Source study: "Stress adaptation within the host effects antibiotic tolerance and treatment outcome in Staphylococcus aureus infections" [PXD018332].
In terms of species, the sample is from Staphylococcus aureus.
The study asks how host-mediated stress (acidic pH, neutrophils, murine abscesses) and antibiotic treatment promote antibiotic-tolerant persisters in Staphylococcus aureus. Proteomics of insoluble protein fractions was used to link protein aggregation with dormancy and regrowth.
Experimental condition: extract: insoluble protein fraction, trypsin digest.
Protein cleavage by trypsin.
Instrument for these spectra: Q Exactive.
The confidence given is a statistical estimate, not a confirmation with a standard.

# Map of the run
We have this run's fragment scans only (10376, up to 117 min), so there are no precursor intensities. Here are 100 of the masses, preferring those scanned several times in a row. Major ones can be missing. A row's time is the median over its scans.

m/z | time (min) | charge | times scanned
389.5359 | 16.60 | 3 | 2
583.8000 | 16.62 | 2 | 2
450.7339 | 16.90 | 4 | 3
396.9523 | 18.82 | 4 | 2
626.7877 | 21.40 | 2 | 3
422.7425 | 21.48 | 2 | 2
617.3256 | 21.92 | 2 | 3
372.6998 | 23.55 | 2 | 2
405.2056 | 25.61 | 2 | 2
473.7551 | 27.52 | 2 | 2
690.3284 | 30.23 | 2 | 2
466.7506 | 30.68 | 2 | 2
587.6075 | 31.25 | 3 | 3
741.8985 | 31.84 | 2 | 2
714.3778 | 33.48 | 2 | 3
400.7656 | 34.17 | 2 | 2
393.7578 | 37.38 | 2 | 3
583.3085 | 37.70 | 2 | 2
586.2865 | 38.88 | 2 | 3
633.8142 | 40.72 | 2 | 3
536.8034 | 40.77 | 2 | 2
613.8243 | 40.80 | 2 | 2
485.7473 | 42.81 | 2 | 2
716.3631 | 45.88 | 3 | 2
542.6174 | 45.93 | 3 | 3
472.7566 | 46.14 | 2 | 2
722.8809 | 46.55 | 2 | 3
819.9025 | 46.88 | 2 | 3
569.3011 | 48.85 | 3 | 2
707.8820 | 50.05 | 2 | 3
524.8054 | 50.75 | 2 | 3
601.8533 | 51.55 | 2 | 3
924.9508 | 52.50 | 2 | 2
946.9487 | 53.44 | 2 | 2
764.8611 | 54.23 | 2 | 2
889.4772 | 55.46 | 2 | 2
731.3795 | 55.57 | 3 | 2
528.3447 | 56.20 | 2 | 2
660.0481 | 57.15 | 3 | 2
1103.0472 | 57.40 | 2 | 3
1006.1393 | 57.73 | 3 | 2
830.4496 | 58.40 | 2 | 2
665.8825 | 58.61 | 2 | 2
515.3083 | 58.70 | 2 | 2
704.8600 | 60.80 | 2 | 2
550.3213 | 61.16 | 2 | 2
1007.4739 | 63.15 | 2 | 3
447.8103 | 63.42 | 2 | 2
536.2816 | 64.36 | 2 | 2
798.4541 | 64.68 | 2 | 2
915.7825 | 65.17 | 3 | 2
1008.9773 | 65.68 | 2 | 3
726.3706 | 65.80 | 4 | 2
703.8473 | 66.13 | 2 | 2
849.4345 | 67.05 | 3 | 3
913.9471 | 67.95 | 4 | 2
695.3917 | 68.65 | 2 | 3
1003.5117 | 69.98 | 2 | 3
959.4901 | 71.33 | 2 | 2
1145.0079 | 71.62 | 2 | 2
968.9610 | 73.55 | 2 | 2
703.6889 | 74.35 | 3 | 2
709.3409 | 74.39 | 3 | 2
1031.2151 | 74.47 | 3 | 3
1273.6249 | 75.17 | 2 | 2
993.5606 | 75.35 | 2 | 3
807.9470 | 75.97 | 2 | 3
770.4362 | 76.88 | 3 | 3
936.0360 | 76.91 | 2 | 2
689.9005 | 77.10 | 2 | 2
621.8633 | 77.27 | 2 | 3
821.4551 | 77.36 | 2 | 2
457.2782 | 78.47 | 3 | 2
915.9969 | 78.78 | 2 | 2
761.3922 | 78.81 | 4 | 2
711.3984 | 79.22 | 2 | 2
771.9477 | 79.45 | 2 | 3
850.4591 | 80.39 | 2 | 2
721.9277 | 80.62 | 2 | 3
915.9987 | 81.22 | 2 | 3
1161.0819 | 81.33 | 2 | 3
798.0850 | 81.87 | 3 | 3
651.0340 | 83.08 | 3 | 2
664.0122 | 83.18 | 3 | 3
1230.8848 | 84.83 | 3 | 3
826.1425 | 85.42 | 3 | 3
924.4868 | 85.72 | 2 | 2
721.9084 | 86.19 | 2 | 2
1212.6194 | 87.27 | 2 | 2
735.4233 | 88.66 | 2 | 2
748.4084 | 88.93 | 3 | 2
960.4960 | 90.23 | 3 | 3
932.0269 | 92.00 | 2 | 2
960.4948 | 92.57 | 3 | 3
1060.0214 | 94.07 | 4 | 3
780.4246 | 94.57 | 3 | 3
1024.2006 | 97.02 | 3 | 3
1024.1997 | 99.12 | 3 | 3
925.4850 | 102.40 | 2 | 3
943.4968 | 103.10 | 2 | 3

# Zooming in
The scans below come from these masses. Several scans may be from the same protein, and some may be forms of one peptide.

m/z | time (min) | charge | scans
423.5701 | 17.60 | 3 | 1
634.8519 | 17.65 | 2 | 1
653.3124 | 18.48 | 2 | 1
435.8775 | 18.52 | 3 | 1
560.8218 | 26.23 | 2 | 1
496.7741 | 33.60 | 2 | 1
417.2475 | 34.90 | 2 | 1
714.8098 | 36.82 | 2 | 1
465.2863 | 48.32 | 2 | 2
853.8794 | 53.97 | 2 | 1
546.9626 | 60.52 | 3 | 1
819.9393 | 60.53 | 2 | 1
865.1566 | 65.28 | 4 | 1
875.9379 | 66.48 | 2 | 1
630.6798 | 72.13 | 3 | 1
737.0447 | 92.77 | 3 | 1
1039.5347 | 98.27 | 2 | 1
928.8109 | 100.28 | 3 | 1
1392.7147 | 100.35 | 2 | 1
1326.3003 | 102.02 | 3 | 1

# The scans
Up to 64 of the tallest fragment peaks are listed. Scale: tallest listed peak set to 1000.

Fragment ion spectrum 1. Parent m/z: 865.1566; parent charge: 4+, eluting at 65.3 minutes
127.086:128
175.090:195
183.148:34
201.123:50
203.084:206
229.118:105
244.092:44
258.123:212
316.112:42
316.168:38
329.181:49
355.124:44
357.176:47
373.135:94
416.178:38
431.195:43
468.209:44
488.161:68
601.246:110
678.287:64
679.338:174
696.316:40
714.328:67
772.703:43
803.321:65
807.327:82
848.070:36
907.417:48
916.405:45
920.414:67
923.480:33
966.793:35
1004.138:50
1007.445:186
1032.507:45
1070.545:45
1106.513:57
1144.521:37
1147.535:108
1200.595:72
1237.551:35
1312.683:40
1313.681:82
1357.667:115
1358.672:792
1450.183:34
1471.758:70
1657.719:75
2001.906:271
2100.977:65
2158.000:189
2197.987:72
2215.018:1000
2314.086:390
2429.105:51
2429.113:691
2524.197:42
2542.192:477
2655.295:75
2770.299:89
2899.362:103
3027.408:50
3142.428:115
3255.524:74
Identified fragments: 678.287 (y5) | 807.327 (y6 +E) | 920.414 (y7 +L) | 1007.445 (y8 +S) | 1106.513 (y9 +V) | 1237.551 (y10 +M) | 1657.719 (y14) | 907.417 (y15^2 +R) | 2001.906 (y17 +ST) | 2100.977 (y18 +V) | 2158.000 (y19 +G) | 2215.018 (y20 +G) | 2314.086 (y21 +V) | 2429.113 (y22 +D) | 2542.192 (y23 +I) | 848.070 (y23^3) | 2655.295 (y24 +I) | 2770.299 (y25 +D) | 966.793 (y27^3 +GA) | 3027.408 (y28 +E) | 3142.428 (y29 +D) | 3255.524 (y30 +I) | 203.084 (b2 +AM) | 316.168 (b3 +I) | 431.195 (b4 +D) | 803.321 (b8) | 916.405 (b9 +I) | 1144.521 (b11 +ID) | 2197.987 (y20-NH3) | 2524.197 (y23-H2O) | 175.090 (a2) | 201.123 (SL internal) | 229.118 (ID internal) | 244.092 (GAD internal) | 357.176 (GADI internal) | 373.135 (DEGA internal)
ID: AMIDEGADIIDVGGVSTRPGHEMVSLEEEMNR
Probability: 0.99

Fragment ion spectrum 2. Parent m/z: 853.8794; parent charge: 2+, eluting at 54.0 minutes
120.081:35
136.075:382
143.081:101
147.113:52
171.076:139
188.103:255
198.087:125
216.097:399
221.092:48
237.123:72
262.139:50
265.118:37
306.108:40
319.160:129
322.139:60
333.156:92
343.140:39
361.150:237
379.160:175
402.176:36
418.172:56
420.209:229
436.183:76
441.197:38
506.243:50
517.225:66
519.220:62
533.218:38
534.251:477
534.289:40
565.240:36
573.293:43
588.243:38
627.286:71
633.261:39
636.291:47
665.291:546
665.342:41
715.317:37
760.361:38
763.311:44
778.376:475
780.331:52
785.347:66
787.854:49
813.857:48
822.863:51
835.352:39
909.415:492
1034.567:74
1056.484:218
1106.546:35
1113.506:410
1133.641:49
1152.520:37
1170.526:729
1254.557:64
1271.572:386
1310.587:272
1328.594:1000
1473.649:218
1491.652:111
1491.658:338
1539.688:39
Identified fragments: 147.113 (y1 +K) | 262.139 (y2 +D) | 319.160 (y3 +G) | 420.209 (y4 +T) | 534.251 (y5 +N) | 665.291 (y6 +M) | 778.376 (y7 +L) | 909.415 (y8 +M) | 1056.484 (y9 +F) | 1113.506 (y10 +G) | 1170.526 (y11 +G) | 1271.572 (y12 +T) | 636.291 (y12^2) | 1328.594 (y13 +G) | 1491.658 (y14 +Y) | 216.097 (b2 +NT) | 379.160 (b3 +Y) | 436.183 (b4 +G) | 517.225 (y5-NH3) | 760.361 (y7-H2O) | 1152.520 (y11-H2O) | 1254.557 (y12-NH3) | 627.286 (y12-H2O^2) | 1310.587 (y13-H2O) | 1473.649 (y14-H2O) | 787.854 (y15-H2O^2) | 198.087 (b2-H2O) | 361.150 (b3-H2O) | 418.172 (b4-H2O) | 519.220 (b5-H2O) | 633.261 (b7-H2O) | 780.331 (b8-H2O) | 188.103 (a2) | 221.092 (YG internal) | 237.123 (TY-CO internal) | 265.118 (TY internal) | 322.139 (TYG internal) | 120.081 (F immonium) | 136.075 (Y immonium)
ID: NTYGTGGFMLMNTGDK
Probability: 0.99

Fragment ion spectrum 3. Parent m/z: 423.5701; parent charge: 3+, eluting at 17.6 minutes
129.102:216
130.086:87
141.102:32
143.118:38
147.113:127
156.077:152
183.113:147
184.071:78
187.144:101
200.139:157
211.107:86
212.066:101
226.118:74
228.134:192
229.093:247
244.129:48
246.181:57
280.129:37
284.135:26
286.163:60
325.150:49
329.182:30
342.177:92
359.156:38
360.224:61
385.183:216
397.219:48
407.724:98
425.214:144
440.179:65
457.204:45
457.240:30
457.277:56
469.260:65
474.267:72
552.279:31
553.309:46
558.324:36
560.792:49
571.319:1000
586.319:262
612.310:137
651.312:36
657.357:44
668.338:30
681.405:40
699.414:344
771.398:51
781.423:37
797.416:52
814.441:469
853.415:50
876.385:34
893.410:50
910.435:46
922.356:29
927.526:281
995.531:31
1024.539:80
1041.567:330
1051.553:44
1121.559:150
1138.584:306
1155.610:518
Identified fragments: 147.113 (y1 +K) | 246.181 (y2 +V) | 360.224 (y3 +N) | 474.267 (y4 +N) | 571.319 (y5 +P) | 286.163 (y5^2) | 699.414 (y6 +K) | 814.441 (y7 +D) | 407.724 (y7^2) | 927.526 (y8 +L) | 1041.567 (y9 +N) | 1155.610 (y10 +N) | 228.134 (b2 +IN) | 342.177 (b3 +N) | 129.102 (y1-H2O) | 130.086 (y1-NH3) | 457.240 (y4-NH3) | 797.416 (y7-NH3) | 1024.539 (y9-NH3) | 1138.584 (y10-NH3) | 211.107 (b2-NH3) | 325.150 (b3-NH3) | 552.279 (b5-H2O) | 200.139 (a2) | 229.093 (NN internal) | 244.129 (DK internal) | 425.214 (PNNV internal) | 457.204 (NNLD internal)
ID: INNLDKPNNVK
Probability: 0.99

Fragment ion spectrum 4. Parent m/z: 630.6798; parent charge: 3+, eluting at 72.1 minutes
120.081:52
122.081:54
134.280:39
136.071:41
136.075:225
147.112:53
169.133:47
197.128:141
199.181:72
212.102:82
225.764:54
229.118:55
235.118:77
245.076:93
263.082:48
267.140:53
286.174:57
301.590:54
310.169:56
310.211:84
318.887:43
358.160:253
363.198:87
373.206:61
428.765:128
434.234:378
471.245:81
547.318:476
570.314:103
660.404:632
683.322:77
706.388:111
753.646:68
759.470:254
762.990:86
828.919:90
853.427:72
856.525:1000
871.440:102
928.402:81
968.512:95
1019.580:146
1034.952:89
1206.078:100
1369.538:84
Identified fragments: 363.198 (y3 +TSR) | 434.234 (y4 +A) | 547.318 (y5 +L) | 660.404 (y6 +L) | 759.470 (y7 +V) | 856.525 (y8 +P) | 428.765 (y8^2) | 1019.580 (y9 +Y) | 229.118 (b2 +LD) | 358.160 (b3 +E) | 471.245 (b4 +L) | 570.314 (b5 +V) | 871.440 (b8 +ATE) | 853.427 (b8-H2O) | 169.133 (PV-CO internal) | 197.128 (PV internal) | 245.076 (DE internal) | 286.174 (LAT internal) | 310.211 (PVL internal) | 373.206 (LATS internal) | 136.075 (Y immonium)
ID: LDELVATEYPVLLATSR
Probability: 0.99

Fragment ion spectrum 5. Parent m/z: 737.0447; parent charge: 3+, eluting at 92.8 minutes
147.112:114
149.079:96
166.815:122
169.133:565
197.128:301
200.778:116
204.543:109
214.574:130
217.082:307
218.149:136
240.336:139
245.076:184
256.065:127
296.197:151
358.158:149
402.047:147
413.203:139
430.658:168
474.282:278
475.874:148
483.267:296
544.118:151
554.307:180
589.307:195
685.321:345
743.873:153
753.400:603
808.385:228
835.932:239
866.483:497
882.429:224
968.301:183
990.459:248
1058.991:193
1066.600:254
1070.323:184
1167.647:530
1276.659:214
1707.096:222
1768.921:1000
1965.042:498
Identified fragments: 147.112 (y1 +K) | 218.149 (y2 +A) | 483.267 (y4 +HQ) | 554.307 (y5 +A) | 753.400 (y7 +AQ) | 866.483 (y8 +L) | 1066.600 (y10 +SL) | 1167.647 (y11 +T) | 1768.921 (y16) | 1965.042 (y18 +PV) | 245.076 (b2 +DE) | 217.082 (a2) | 169.133 (PV-CO internal) | 197.128 (PV internal) | 296.197 (PVV internal) | 358.158 (VEE internal) | 685.321 (PVVEEM internal)
ID: DEPVVEEMLTSLLAQAHQAK
Probability: 0.99

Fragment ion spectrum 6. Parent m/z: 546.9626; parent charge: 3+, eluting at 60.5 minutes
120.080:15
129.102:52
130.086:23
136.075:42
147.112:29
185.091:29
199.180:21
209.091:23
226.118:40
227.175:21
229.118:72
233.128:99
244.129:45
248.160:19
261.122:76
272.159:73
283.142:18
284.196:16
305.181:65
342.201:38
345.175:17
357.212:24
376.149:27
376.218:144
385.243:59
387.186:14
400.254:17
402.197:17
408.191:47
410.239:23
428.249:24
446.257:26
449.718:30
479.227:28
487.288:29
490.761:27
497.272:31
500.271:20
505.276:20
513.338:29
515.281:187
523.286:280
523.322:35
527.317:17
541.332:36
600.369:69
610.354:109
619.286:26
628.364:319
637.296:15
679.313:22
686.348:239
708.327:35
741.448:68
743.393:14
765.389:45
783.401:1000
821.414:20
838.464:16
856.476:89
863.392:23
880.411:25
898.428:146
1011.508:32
Identified fragments: 147.112 (y1 +K) | 248.160 (y2 +T) | 305.181 (y3 +G) | 376.218 (y4 +A) | 523.286 (y5 +F) | 686.348 (y6 +Y) | 783.401 (y7 +P) | 898.428 (y8 +D) | 449.718 (y8^2) | 1011.508 (y9 +L) | 244.129 (b2 +DK) | 345.175 (b3 +T) | 402.197 (b4 +G) | 515.281 (b5 +L) | 628.364 (b6 +L) | 741.448 (b7 +L) | 856.476 (b8 +D) | 129.102 (y1-H2O) | 130.086 (y1-NH3) | 505.276 (y5-H2O) | 765.389 (y7-H2O) | 880.411 (y8-H2O) | 226.118 (b2-H2O) | 497.272 (b5-H2O) | 610.354 (b6-H2O) | 838.464 (b8-H2O) | 487.288 (a5) | 600.369 (a6) | 199.180 (LL-CO internal) | 227.175 (LL internal) | 229.118 (LD internal) | 233.128 (PY-CO internal) | 261.122 (PY internal) | 272.159 (TGL internal) | 284.196 (GLL internal) | 342.201 (LLD internal) | 376.149 (DPY internal) | 385.243 (TGLL internal) | 400.254 (KTGL internal) | 408.191 (PYF internal) | 479.227 (PYFA internal) | 637.296 (PYFAGT internal) | 120.080 (F immonium) | 136.075 (Y immonium)
ID: DKTGLLLDPYFAGTK
Probability: 0.99

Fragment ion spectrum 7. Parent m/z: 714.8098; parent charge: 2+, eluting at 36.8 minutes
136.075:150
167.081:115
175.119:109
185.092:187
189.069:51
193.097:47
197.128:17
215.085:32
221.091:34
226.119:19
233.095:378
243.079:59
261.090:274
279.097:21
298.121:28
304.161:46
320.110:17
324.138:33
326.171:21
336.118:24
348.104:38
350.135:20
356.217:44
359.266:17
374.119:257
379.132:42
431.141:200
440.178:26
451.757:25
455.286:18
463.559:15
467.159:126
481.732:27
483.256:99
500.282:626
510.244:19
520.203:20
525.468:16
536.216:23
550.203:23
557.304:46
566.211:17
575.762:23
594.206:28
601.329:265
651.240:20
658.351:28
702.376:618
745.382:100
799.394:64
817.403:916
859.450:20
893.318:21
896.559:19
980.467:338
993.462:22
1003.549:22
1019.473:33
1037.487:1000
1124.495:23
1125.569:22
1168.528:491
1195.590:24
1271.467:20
Identified fragments: 175.119 (y1 +R) | 304.161 (y2 +E) | 500.282 (y4 +PV) | 601.329 (y5 +T) | 702.376 (y6 +T) | 817.403 (y7 +D) | 980.467 (y8 +Y) | 1037.487 (y9 +G) | 1168.528 (y10 +M) | 261.090 (b2 +EM) | 483.256 (y4-NH3) | 799.394 (y7-H2O) | 481.732 (y8-H2O^2) | 1019.473 (y9-H2O) | 510.244 (y9-H2O^2) | 575.762 (y10-H2O^2) | 243.079 (b2-H2O) | 374.119 (b3-H2O) | 431.141 (b4-H2O) | 594.206 (b5-H2O) | 233.095 (a2) | 189.069 (MG internal) | 193.097 (GY-CO internal) | 197.128 (PV internal) | 221.091 (GY internal) | 279.097 (YD internal) | 320.110 (MMG internal) | 326.171 (PVE internal) | 336.118 (GYD internal) | 467.159 (MGYD internal) | 136.075 (Y immonium)
ID: EMMGYDTTPVER
Probability: 0.99

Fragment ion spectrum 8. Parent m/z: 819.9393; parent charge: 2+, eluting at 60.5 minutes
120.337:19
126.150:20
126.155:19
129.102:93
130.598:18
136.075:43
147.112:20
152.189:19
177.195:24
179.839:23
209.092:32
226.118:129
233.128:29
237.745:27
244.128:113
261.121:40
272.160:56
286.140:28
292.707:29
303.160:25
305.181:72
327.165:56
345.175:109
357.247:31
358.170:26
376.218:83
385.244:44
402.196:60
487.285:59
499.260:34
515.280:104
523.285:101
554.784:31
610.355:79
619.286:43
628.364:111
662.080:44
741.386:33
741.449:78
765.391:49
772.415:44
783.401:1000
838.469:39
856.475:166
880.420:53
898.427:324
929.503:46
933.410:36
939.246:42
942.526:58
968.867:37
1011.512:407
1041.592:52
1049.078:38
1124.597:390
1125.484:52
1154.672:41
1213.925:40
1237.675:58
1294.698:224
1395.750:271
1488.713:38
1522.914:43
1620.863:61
Same neutral mass as scan 6, in a different charge state and at about the same time. The peaks in common include that scan's b8, y1, y3, y4, y5, y7, y8 and y9.
Identified fragments: 147.112 (y1 +K) | 305.181 (y3 +GT) | 376.218 (y4 +A) | 523.285 (y5 +F) | 783.401 (y7 +PY) | 898.427 (y8 +D) | 1011.512 (y9 +L) | 1124.597 (y10 +L) | 1237.675 (y11 +L) | 1294.698 (y12 +G) | 1395.750 (y13 +T) | 244.128 (b2 +DK) | 345.175 (b3 +T) | 402.196 (b4 +G) | 515.280 (b5 +L) | 628.364 (b6 +L) | 741.449 (b7 +L) | 856.475 (b8 +D) | 129.102 (y1-H2O) | 765.391 (y7-H2O) | 880.420 (y8-H2O) | 226.118 (b2-H2O) | 327.165 (b3-H2O) | 610.355 (b6-H2O) | 838.469 (b8-H2O) | 487.285 (a5) | 233.128 (PY-CO internal) | 261.121 (PY internal) | 272.160 (TGL internal) | 385.244 (TGLL internal) | 136.075 (Y immonium)
ID: DKTGLLLDPYFAGTK
Probability: 0.99

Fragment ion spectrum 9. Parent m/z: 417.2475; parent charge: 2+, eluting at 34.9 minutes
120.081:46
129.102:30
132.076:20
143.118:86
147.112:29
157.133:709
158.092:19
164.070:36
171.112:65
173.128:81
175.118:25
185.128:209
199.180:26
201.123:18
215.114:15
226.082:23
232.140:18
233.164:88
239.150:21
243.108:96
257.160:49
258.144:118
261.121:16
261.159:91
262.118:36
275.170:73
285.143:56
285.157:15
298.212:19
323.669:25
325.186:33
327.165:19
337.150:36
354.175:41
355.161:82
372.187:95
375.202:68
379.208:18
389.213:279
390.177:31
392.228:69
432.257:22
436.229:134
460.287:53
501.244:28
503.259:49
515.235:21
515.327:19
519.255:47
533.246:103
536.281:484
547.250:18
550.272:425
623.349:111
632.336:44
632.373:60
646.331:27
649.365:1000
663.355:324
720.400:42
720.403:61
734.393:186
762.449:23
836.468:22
Identified fragments: 147.112 (y1 +K) | 275.170 (y2 +Q) | 389.213 (y3 +N) | 536.281 (y4 +F) | 649.365 (y5 +L) | 325.186 (y5^2) | 762.449 (y6 +I) | 185.128 (b2 +AI) | 298.212 (b3 +L) | 129.102 (y1-H2O) | 257.160 (y2-H2O) | 258.144 (y2-NH3) | 372.187 (y3-NH3) | 519.255 (y4-NH3) | 632.336 (y5-NH3) | 157.133 (a2) | 215.114 (NQ-CO internal) | 233.164 (LF-CO internal) | 243.108 (NQ internal) | 261.159 (LF internal) | 262.118 (FN internal) | 375.202 (LFN internal) | 390.177 (FNQ internal) | 503.259 (LFNQ internal) | 120.081 (F immonium)
ID: AILFNQK
Probability: 0.99

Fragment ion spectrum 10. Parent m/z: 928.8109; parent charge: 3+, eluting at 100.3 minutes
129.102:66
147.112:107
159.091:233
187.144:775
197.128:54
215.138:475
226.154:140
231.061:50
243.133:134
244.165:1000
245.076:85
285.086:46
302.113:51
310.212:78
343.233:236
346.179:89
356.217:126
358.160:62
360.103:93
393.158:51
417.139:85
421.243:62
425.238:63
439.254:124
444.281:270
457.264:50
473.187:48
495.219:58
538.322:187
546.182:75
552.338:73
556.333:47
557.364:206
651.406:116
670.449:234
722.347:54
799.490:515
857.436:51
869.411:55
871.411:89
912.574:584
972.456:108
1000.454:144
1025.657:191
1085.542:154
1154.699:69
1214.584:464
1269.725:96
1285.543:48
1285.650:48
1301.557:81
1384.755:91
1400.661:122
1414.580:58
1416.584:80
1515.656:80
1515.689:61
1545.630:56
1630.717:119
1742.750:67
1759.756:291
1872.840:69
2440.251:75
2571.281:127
Identified fragments: 147.112 (y1 +K) | 244.165 (y2 +P) | 343.233 (y3 +V) | 444.281 (y4 +T) | 557.364 (y5 +L) | 670.449 (y6 +L) | 799.490 (y7 +E) | 912.574 (y8 +L) | 1025.657 (y9 +L) | 1154.699 (y10 +E) | 1269.725 (y11 +D) | 1384.755 (y12 +D) | 1285.650 (y21^2) | 215.138 (b2 +TL) | 346.179 (b3 +M) | 857.436 (b7) | 972.456 (b8 +D) | 1085.542 (b9 +L) | 1214.584 (b10 +E) | 1400.661 (b11 +W) | 1515.689 (b12 +D) | 1630.717 (b13 +D) | 1759.756 (b14 +E) | 1872.840 (b15 +L) | 129.102 (y1-H2O) | 226.154 (y2-H2O) | 197.128 (b2-H2O) | 187.144 (a2) | 231.061 (DD internal) | 243.133 (LE internal) | 245.076 (DE internal) | 302.113 (WD internal) | 356.217 (ELL internal) | 358.160 (DLE internal) | 360.103 (DDE internal) | 393.158 (MFN internal) | 417.139 (WDD internal) | 457.264 (ELLT internal) | 473.187 (DDEL internal) | 495.219 (HDLE internal) | 546.182 (EWDD internal) | 159.091 (W immonium)
ID: TLMFNIHDLEWDDELLELLTVPK
Probability: 0.99

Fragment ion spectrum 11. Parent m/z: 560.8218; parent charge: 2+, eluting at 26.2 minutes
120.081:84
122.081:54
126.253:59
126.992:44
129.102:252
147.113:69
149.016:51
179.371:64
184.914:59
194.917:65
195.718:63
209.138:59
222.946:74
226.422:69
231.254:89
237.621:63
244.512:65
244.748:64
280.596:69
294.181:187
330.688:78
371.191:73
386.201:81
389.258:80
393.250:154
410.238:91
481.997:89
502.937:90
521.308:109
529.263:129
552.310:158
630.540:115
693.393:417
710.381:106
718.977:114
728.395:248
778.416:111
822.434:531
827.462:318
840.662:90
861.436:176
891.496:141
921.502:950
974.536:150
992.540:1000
Identified fragments: 147.113 (y1 +K) | 294.181 (y2 +F) | 393.250 (y3 +V) | 521.308 (y4 +Q) | 693.393 (y6 +AT) | 822.434 (y7 +E) | 921.502 (y8 +V) | 992.540 (y9 +A) | 728.395 (b7) | 827.462 (b8 +V) | 974.536 (b9 +F) | 129.102 (y1-H2O) | 410.238 (b4-H2O) | 710.381 (b7-H2O) | 552.310 (prec-NH3^2) | 371.191 (AVEA internal) | 120.081 (F immonium)
ID: KAVEATQVFK
Probability: 0.99

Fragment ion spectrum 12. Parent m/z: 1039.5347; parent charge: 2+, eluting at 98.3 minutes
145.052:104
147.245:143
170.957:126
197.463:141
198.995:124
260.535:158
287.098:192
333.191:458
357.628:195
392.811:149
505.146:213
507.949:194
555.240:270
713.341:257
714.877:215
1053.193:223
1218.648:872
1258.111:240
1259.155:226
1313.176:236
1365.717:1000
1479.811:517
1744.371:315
Identified fragments: 333.191 (y2 +WK) | 1218.648 (y10) | 1365.717 (y11 +F) | 713.341 (b7) | 287.098 (NGD internal)
ID: AENGDLLFGTIDTWLVWK
Probability: 0.60

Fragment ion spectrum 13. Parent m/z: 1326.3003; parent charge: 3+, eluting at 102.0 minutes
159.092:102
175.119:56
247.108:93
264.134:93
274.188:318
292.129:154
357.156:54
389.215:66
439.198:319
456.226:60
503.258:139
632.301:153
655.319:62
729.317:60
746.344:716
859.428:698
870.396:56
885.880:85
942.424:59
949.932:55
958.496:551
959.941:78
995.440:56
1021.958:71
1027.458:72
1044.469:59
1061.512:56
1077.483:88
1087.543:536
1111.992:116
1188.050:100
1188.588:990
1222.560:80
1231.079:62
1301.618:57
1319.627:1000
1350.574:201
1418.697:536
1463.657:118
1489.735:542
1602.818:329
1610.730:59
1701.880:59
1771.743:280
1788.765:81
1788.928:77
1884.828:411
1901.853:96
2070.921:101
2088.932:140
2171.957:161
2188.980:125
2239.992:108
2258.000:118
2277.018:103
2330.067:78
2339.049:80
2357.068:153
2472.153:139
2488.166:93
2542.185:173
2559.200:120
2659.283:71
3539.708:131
Identified fragments: 175.119 (y1 +R) | 274.188 (y2 +V) | 389.215 (y3 +D) | 503.258 (y4 +N) | 632.301 (y5 +E) | 746.344 (y6 +N) | 859.428 (y7 +I) | 958.496 (y8 +V) | 1087.543 (y9 +E) | 1188.588 (y10 +T) | 1319.627 (y11 +M) | 1418.697 (y12 +V) | 1489.735 (y13 +A) | 1602.818 (y14 +L) | 1701.880 (y15 +V) | 1788.928 (y16 +S) | 292.129 (b2 +QY) | 439.198 (b3 +F) | 1222.560 (b10) | 1788.765 (b15) | 1901.853 (b16 +I) | 1044.469 (b17^2 +W) | 2188.980 (b18 +T) | 1188.050 (b20^2 +SV) | 2488.166 (b21 +L) | 2559.200 (b22 +A) | 729.317 (y6-NH3) | 1301.618 (y11-H2O) | 1771.743 (b15-NH3) | 885.880 (b15-H2O^2) | 1884.828 (b16-NH3) | 942.424 (b16-H2O^2) | 2171.957 (b18-NH3) | 2258.000 (b19-H2O) | 2357.068 (b20-H2O) | 2542.185 (b22-NH3) | 264.134 (a2) | 655.319 (PQSGWV internal) | 159.092 (W immonium)
ID: QYFPQSGWVEHDANEIWTSVLAVMTEVINENDVR
Probability: 0.99

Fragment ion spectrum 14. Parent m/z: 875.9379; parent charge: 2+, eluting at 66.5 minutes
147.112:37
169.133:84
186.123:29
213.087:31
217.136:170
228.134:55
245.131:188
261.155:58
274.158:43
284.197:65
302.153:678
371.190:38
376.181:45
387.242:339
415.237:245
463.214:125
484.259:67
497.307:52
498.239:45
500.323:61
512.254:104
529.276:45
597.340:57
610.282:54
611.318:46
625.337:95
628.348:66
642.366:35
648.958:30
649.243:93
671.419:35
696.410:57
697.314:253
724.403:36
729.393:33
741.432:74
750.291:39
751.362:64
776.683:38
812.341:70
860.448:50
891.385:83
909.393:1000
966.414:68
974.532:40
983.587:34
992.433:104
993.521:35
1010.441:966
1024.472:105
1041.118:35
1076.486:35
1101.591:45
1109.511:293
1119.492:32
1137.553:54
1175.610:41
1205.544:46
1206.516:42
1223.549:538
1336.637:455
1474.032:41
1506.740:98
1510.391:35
Identified fragments: 147.112 (y1 +K) | 261.155 (y3 +GG) | 376.181 (y4 +D) | 463.214 (y5 +S) | 610.282 (y6 +F) | 697.314 (y7 +S) | 812.341 (y8 +D) | 909.393 (y9 +P) | 1010.441 (y10 +T) | 1109.511 (y11 +V) | 1223.549 (y12 +N) | 1336.637 (y13 +L) | 1506.740 (y15 +GI) | 245.131 (b2 +IM) | 302.153 (b3 +G) | 415.237 (b4 +I) | 642.366 (b6 +LN) | 741.432 (b7 +V) | 186.123 (y2-H2O) | 891.385 (y9-H2O) | 992.433 (y10-H2O) | 1205.544 (y12-H2O) | 1206.516 (y12-NH3) | 625.337 (b6-NH3) | 724.403 (b7-NH3) | 217.136 (a2) | 274.158 (a3) | 387.242 (a4) | 213.087 (PD internal) | 228.134 (LN internal) | 284.197 (GIL internal) | 649.243 (PDSFSD internal)
ID: IMGILNVTPDSFSDGGK
Probability: 0.99

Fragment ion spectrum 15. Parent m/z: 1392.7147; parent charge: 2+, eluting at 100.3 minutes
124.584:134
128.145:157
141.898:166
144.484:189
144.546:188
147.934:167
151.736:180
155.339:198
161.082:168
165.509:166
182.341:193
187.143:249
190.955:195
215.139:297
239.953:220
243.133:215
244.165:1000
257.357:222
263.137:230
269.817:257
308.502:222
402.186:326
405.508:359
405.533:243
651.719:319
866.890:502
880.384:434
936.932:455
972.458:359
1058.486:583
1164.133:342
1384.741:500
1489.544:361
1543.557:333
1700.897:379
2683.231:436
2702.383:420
Same neutral mass as scan 10, in a different charge state and at about the same time. The peaks in common include that scan's b2, b8 and y2.
Identified fragments: 244.165 (y2 +PK) | 215.139 (b2 +TL) | 972.458 (b8) | 880.384 (b14^2) | 936.932 (b15^2 +L) | 187.143 (a2)
ID: TLMFNIHDLEWDDELLELLTVPK
Probability: 0.90

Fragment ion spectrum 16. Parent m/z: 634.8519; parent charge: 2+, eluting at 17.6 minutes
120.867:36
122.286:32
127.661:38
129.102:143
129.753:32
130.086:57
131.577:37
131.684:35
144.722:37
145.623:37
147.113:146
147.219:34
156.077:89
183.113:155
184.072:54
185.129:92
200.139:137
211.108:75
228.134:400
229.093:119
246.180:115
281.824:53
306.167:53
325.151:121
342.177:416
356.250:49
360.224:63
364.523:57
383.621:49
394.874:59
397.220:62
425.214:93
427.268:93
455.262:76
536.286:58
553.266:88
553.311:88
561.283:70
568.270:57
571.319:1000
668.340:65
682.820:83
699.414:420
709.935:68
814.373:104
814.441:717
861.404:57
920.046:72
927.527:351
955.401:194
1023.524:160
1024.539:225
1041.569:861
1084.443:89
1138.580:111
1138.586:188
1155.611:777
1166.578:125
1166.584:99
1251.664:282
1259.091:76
The same neutral mass as scan 3, in a different charge state and at about the same time. Shared peaks include that scan's y2, y3, y5, y6, y7, y8, y9 and y10.
Identified fragments: 147.113 (y1 +K) | 246.180 (y2 +V) | 360.224 (y3 +N) | 571.319 (y5 +PN) | 699.414 (y6 +K) | 814.441 (y7 +D) | 927.527 (y8 +L) | 1041.569 (y9 +N) | 1155.611 (y10 +N) | 228.134 (b2 +IN) | 342.177 (b3 +N) | 455.262 (b4 +L) | 1023.524 (b9) | 129.102 (y1-H2O) | 130.086 (y1-NH3) | 1024.539 (y9-NH3) | 1138.586 (y10-NH3) | 211.108 (b2-NH3) | 325.151 (b3-NH3) | 553.266 (b5-NH3) | 200.139 (a2) | 427.268 (a4) | 229.093 (NN internal) | 425.214 (PNNV internal)
ID: INNLDKPNNVK
Probability: 0.99

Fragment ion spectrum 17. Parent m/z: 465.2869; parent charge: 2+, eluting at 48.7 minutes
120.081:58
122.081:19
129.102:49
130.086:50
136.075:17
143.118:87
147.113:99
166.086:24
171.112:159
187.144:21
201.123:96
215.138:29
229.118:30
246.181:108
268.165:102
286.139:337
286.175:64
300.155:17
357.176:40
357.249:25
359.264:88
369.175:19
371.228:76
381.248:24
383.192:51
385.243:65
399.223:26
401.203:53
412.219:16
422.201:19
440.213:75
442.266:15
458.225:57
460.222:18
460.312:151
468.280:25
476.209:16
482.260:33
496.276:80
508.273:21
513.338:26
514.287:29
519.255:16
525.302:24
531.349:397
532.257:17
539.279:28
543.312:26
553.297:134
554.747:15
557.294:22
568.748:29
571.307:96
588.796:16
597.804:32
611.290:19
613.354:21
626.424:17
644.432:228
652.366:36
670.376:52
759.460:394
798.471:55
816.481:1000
Identified fragments: 147.113 (y1 +K) | 246.181 (y2 +V) | 359.264 (y3 +L) | 460.312 (y4 +T) | 531.349 (y5 +A) | 644.432 (y6 +I) | 759.460 (y7 +D) | 816.481 (y8 +G) | 171.112 (b2 +LG) | 286.139 (b3 +D) | 399.223 (b4 +I) | 571.307 (b6 +AT) | 129.102 (y1-H2O) | 130.086 (y1-NH3) | 513.338 (y5-H2O) | 626.424 (y6-H2O) | 371.228 (y7-H2O^2) | 798.471 (y8-H2O) | 553.297 (b6-H2O) | 143.118 (a2) | 543.312 (a6) | 187.144 (TL-CO internal) | 201.123 (DI-CO internal) | 215.138 (TL internal) | 229.118 (DI internal) | 268.165 (IAT-H2O internal) | 286.175 (IAT internal) | 300.155 (DIA internal) | 357.176 (GDIA internal) | 385.243 (ATLV internal) | 401.203 (DIAT internal)
ID: LGDIATLVK
Probability: 0.99

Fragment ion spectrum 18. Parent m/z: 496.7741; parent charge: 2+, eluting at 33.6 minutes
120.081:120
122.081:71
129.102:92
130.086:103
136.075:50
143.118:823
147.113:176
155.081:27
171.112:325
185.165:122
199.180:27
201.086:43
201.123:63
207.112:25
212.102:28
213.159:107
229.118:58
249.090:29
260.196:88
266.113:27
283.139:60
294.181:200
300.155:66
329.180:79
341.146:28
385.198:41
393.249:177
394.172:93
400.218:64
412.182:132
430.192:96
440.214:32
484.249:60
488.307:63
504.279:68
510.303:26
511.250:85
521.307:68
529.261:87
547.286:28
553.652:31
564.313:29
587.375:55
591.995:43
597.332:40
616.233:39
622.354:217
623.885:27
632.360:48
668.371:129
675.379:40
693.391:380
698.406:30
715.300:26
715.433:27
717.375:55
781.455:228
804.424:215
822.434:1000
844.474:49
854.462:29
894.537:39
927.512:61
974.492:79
Relative to scan 11, this peptide measures about 128.10 Da lighter. The peaks in common include scan 11's y1, y2, y3, y4, y6 and y7.
Identified fragments: 147.113 (y1 +K) | 294.181 (y2 +F) | 393.249 (y3 +V) | 521.307 (y4 +Q) | 622.354 (y5 +T) | 693.391 (y6 +A) | 822.434 (y7 +E) | 171.112 (b2 +AV) | 300.155 (b3 +E) | 129.102 (y1-H2O) | 130.086 (y1-NH3) | 504.279 (y4-NH3) | 675.379 (y6-H2O) | 804.424 (y7-H2O) | 143.118 (a2) | 201.086 (EA internal) | 201.123 (VE-CO internal) | 229.118 (VE internal) | 329.180 (TQV internal) | 400.218 (ATQV internal) | 430.192 (EATQ internal) | 120.081 (F immonium)
ID: AVEATQVFK
Probability: 0.99

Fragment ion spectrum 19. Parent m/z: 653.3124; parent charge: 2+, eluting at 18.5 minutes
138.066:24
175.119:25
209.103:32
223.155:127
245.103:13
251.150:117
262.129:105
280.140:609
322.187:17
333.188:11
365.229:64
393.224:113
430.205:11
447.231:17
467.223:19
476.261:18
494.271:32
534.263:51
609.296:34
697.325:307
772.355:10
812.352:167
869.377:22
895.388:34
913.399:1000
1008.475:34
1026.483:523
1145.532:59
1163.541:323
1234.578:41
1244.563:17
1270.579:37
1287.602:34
Identified fragments: 175.119 (y1 +R) | 333.188 (y3 +AS) | 447.231 (y4 +N) | 534.263 (y5 +S) | 697.325 (y6 +Y) | 812.352 (y7 +D) | 913.399 (y8 +T) | 1026.483 (y9 +I) | 1163.541 (y10 +H) | 1234.578 (y11 +A) | 280.140 (b3 +AAH) | 393.224 (b4 +I) | 494.271 (b5 +T) | 609.296 (b6 +D) | 772.355 (b7 +Y) | 895.388 (y8-H2O) | 1008.475 (y9-H2O) | 1145.532 (y10-H2O) | 262.129 (b3-H2O) | 476.261 (b5-H2O) | 365.229 (a4) | 209.103 (AH internal) | 223.155 (HI-CO internal) | 251.150 (HI internal) | 322.187 (AHI internal) | 467.223 (HITD internal)
ID: AAHITDYSNASR
Probability: 0.99

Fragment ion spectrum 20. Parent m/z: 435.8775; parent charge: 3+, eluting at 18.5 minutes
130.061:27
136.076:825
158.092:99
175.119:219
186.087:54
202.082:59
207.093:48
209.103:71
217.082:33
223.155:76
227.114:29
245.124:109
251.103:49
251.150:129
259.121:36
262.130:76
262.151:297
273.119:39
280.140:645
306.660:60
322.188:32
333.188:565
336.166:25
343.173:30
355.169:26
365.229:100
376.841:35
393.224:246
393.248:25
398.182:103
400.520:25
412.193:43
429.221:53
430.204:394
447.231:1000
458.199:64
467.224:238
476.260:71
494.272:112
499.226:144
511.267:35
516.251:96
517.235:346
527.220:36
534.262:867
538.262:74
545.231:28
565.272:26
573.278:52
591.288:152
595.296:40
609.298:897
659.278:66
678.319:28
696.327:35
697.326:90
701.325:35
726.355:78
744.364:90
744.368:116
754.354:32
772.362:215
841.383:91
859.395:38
Same neutral mass as scan 19, in a different charge state and at about the same time. The peaks in common include scan 19's b5, b6, b7, y1, y3, y4, y5 and y6.
Identified fragments: 175.119 (y1 +R) | 262.151 (y2 +S) | 333.188 (y3 +A) | 447.231 (y4 +N) | 534.262 (y5 +S) | 697.326 (y6 +Y) | 280.140 (b3 +AAH) | 393.224 (b4 +I) | 494.272 (b5 +T) | 609.298 (b6 +D) | 772.362 (b7 +Y) | 859.395 (b8 +S) | 430.204 (b8^2) | 158.092 (y1-NH3) | 245.124 (y2-NH3) | 429.221 (y4-H2O) | 516.251 (y5-H2O) | 517.235 (y5-NH3) | 259.121 (y5-NH3^2) | 262.130 (b3-H2O) | 476.260 (b5-H2O) | 591.288 (b6-H2O) | 754.354 (b7-H2O) | 841.383 (b8-H2O) | 365.229 (a4) | 744.368 (a7) | 186.087 (NA internal) | 202.082 (SN internal) | 209.103 (AH internal) | 217.082 (TD internal) | 223.155 (HI-CO internal) | 251.103 (YS internal) | 251.150 (HI internal) | 273.119 (SNA internal) | 322.188 (AHI internal) | 467.224 (HITD internal) | 136.076 (Y immonium)
ID: AAHITDYSNASR
Probability: 0.99

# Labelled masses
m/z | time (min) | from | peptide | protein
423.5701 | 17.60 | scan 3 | INNLDKPNNVK | MMPL family transporter (A0A6A9GRU6)
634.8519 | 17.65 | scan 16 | INNLDKPNNVK | MMPL family transporter (A0A6A9GRU6)
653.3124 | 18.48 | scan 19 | AAHITDYSNASR | glpK
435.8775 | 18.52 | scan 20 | AAHITDYSNASR | glpK
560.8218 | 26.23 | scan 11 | KAVEATQVFK | glpK
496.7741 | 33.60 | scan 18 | AVEATQVFK | glpK
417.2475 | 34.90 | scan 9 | AILFNQK | glpK
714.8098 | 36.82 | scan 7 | EMMGYDTTPVER | folP
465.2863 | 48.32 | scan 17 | LGDIATLVK | MMPL family transporter (A0A6A9GRU6)
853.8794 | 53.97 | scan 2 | NTYGTGGFMLMNTGDK | glpK
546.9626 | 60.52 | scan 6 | DKTGLLLDPYFAGTK | glpK
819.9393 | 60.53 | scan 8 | DKTGLLLDPYFAGTK | glpK
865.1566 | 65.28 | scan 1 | AMIDEGADIIDVGGVSTRPGHEMVSLEEEMNR | a variant or close relative of folP
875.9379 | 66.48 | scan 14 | IMGILNVTPDSFSDGGK | folP
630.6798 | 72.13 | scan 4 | LDELVATEYPVLLATSR | folP
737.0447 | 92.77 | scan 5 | DEPVVEEMLTSLLAQAHQAK | folP
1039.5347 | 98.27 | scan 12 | AENGDLLFGTIDTWLVWK (uncertain) | glpK, if the peptide is right
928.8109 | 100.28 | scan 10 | TLMFNIHDLEWDDELLELLTVPK | glpK
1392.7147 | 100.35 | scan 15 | TLMFNIHDLEWDDELLELLTVPK | glpK
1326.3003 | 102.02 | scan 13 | QYFPQSGWVEHDANEIWTSVLAVMTEVINENDVR | glpK

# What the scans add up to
- Scans 1, 4, 5, 7 and 14: 5 peptides of Dihydropteroate synthase (folP, O05701) or of its close relatives.
- Scans 2, 6, 8, 9, 10, 11, 13, 15, 18, 19 and 20: 8 peptides of Glycerol kinase (glpK, P63741). These scans cover residues 17-23, 36-69, 125-139, 176-210, 262-277 and 487-496 of its 498 residues. Scan 12 may belong here too.
- Scans 3, 16 and 17: 2 peptides of MMPL family transporter (GAY51_01270, A0A6A9GRU6). These scans cover residues 817-825 and 863-873 of its 1055 residues.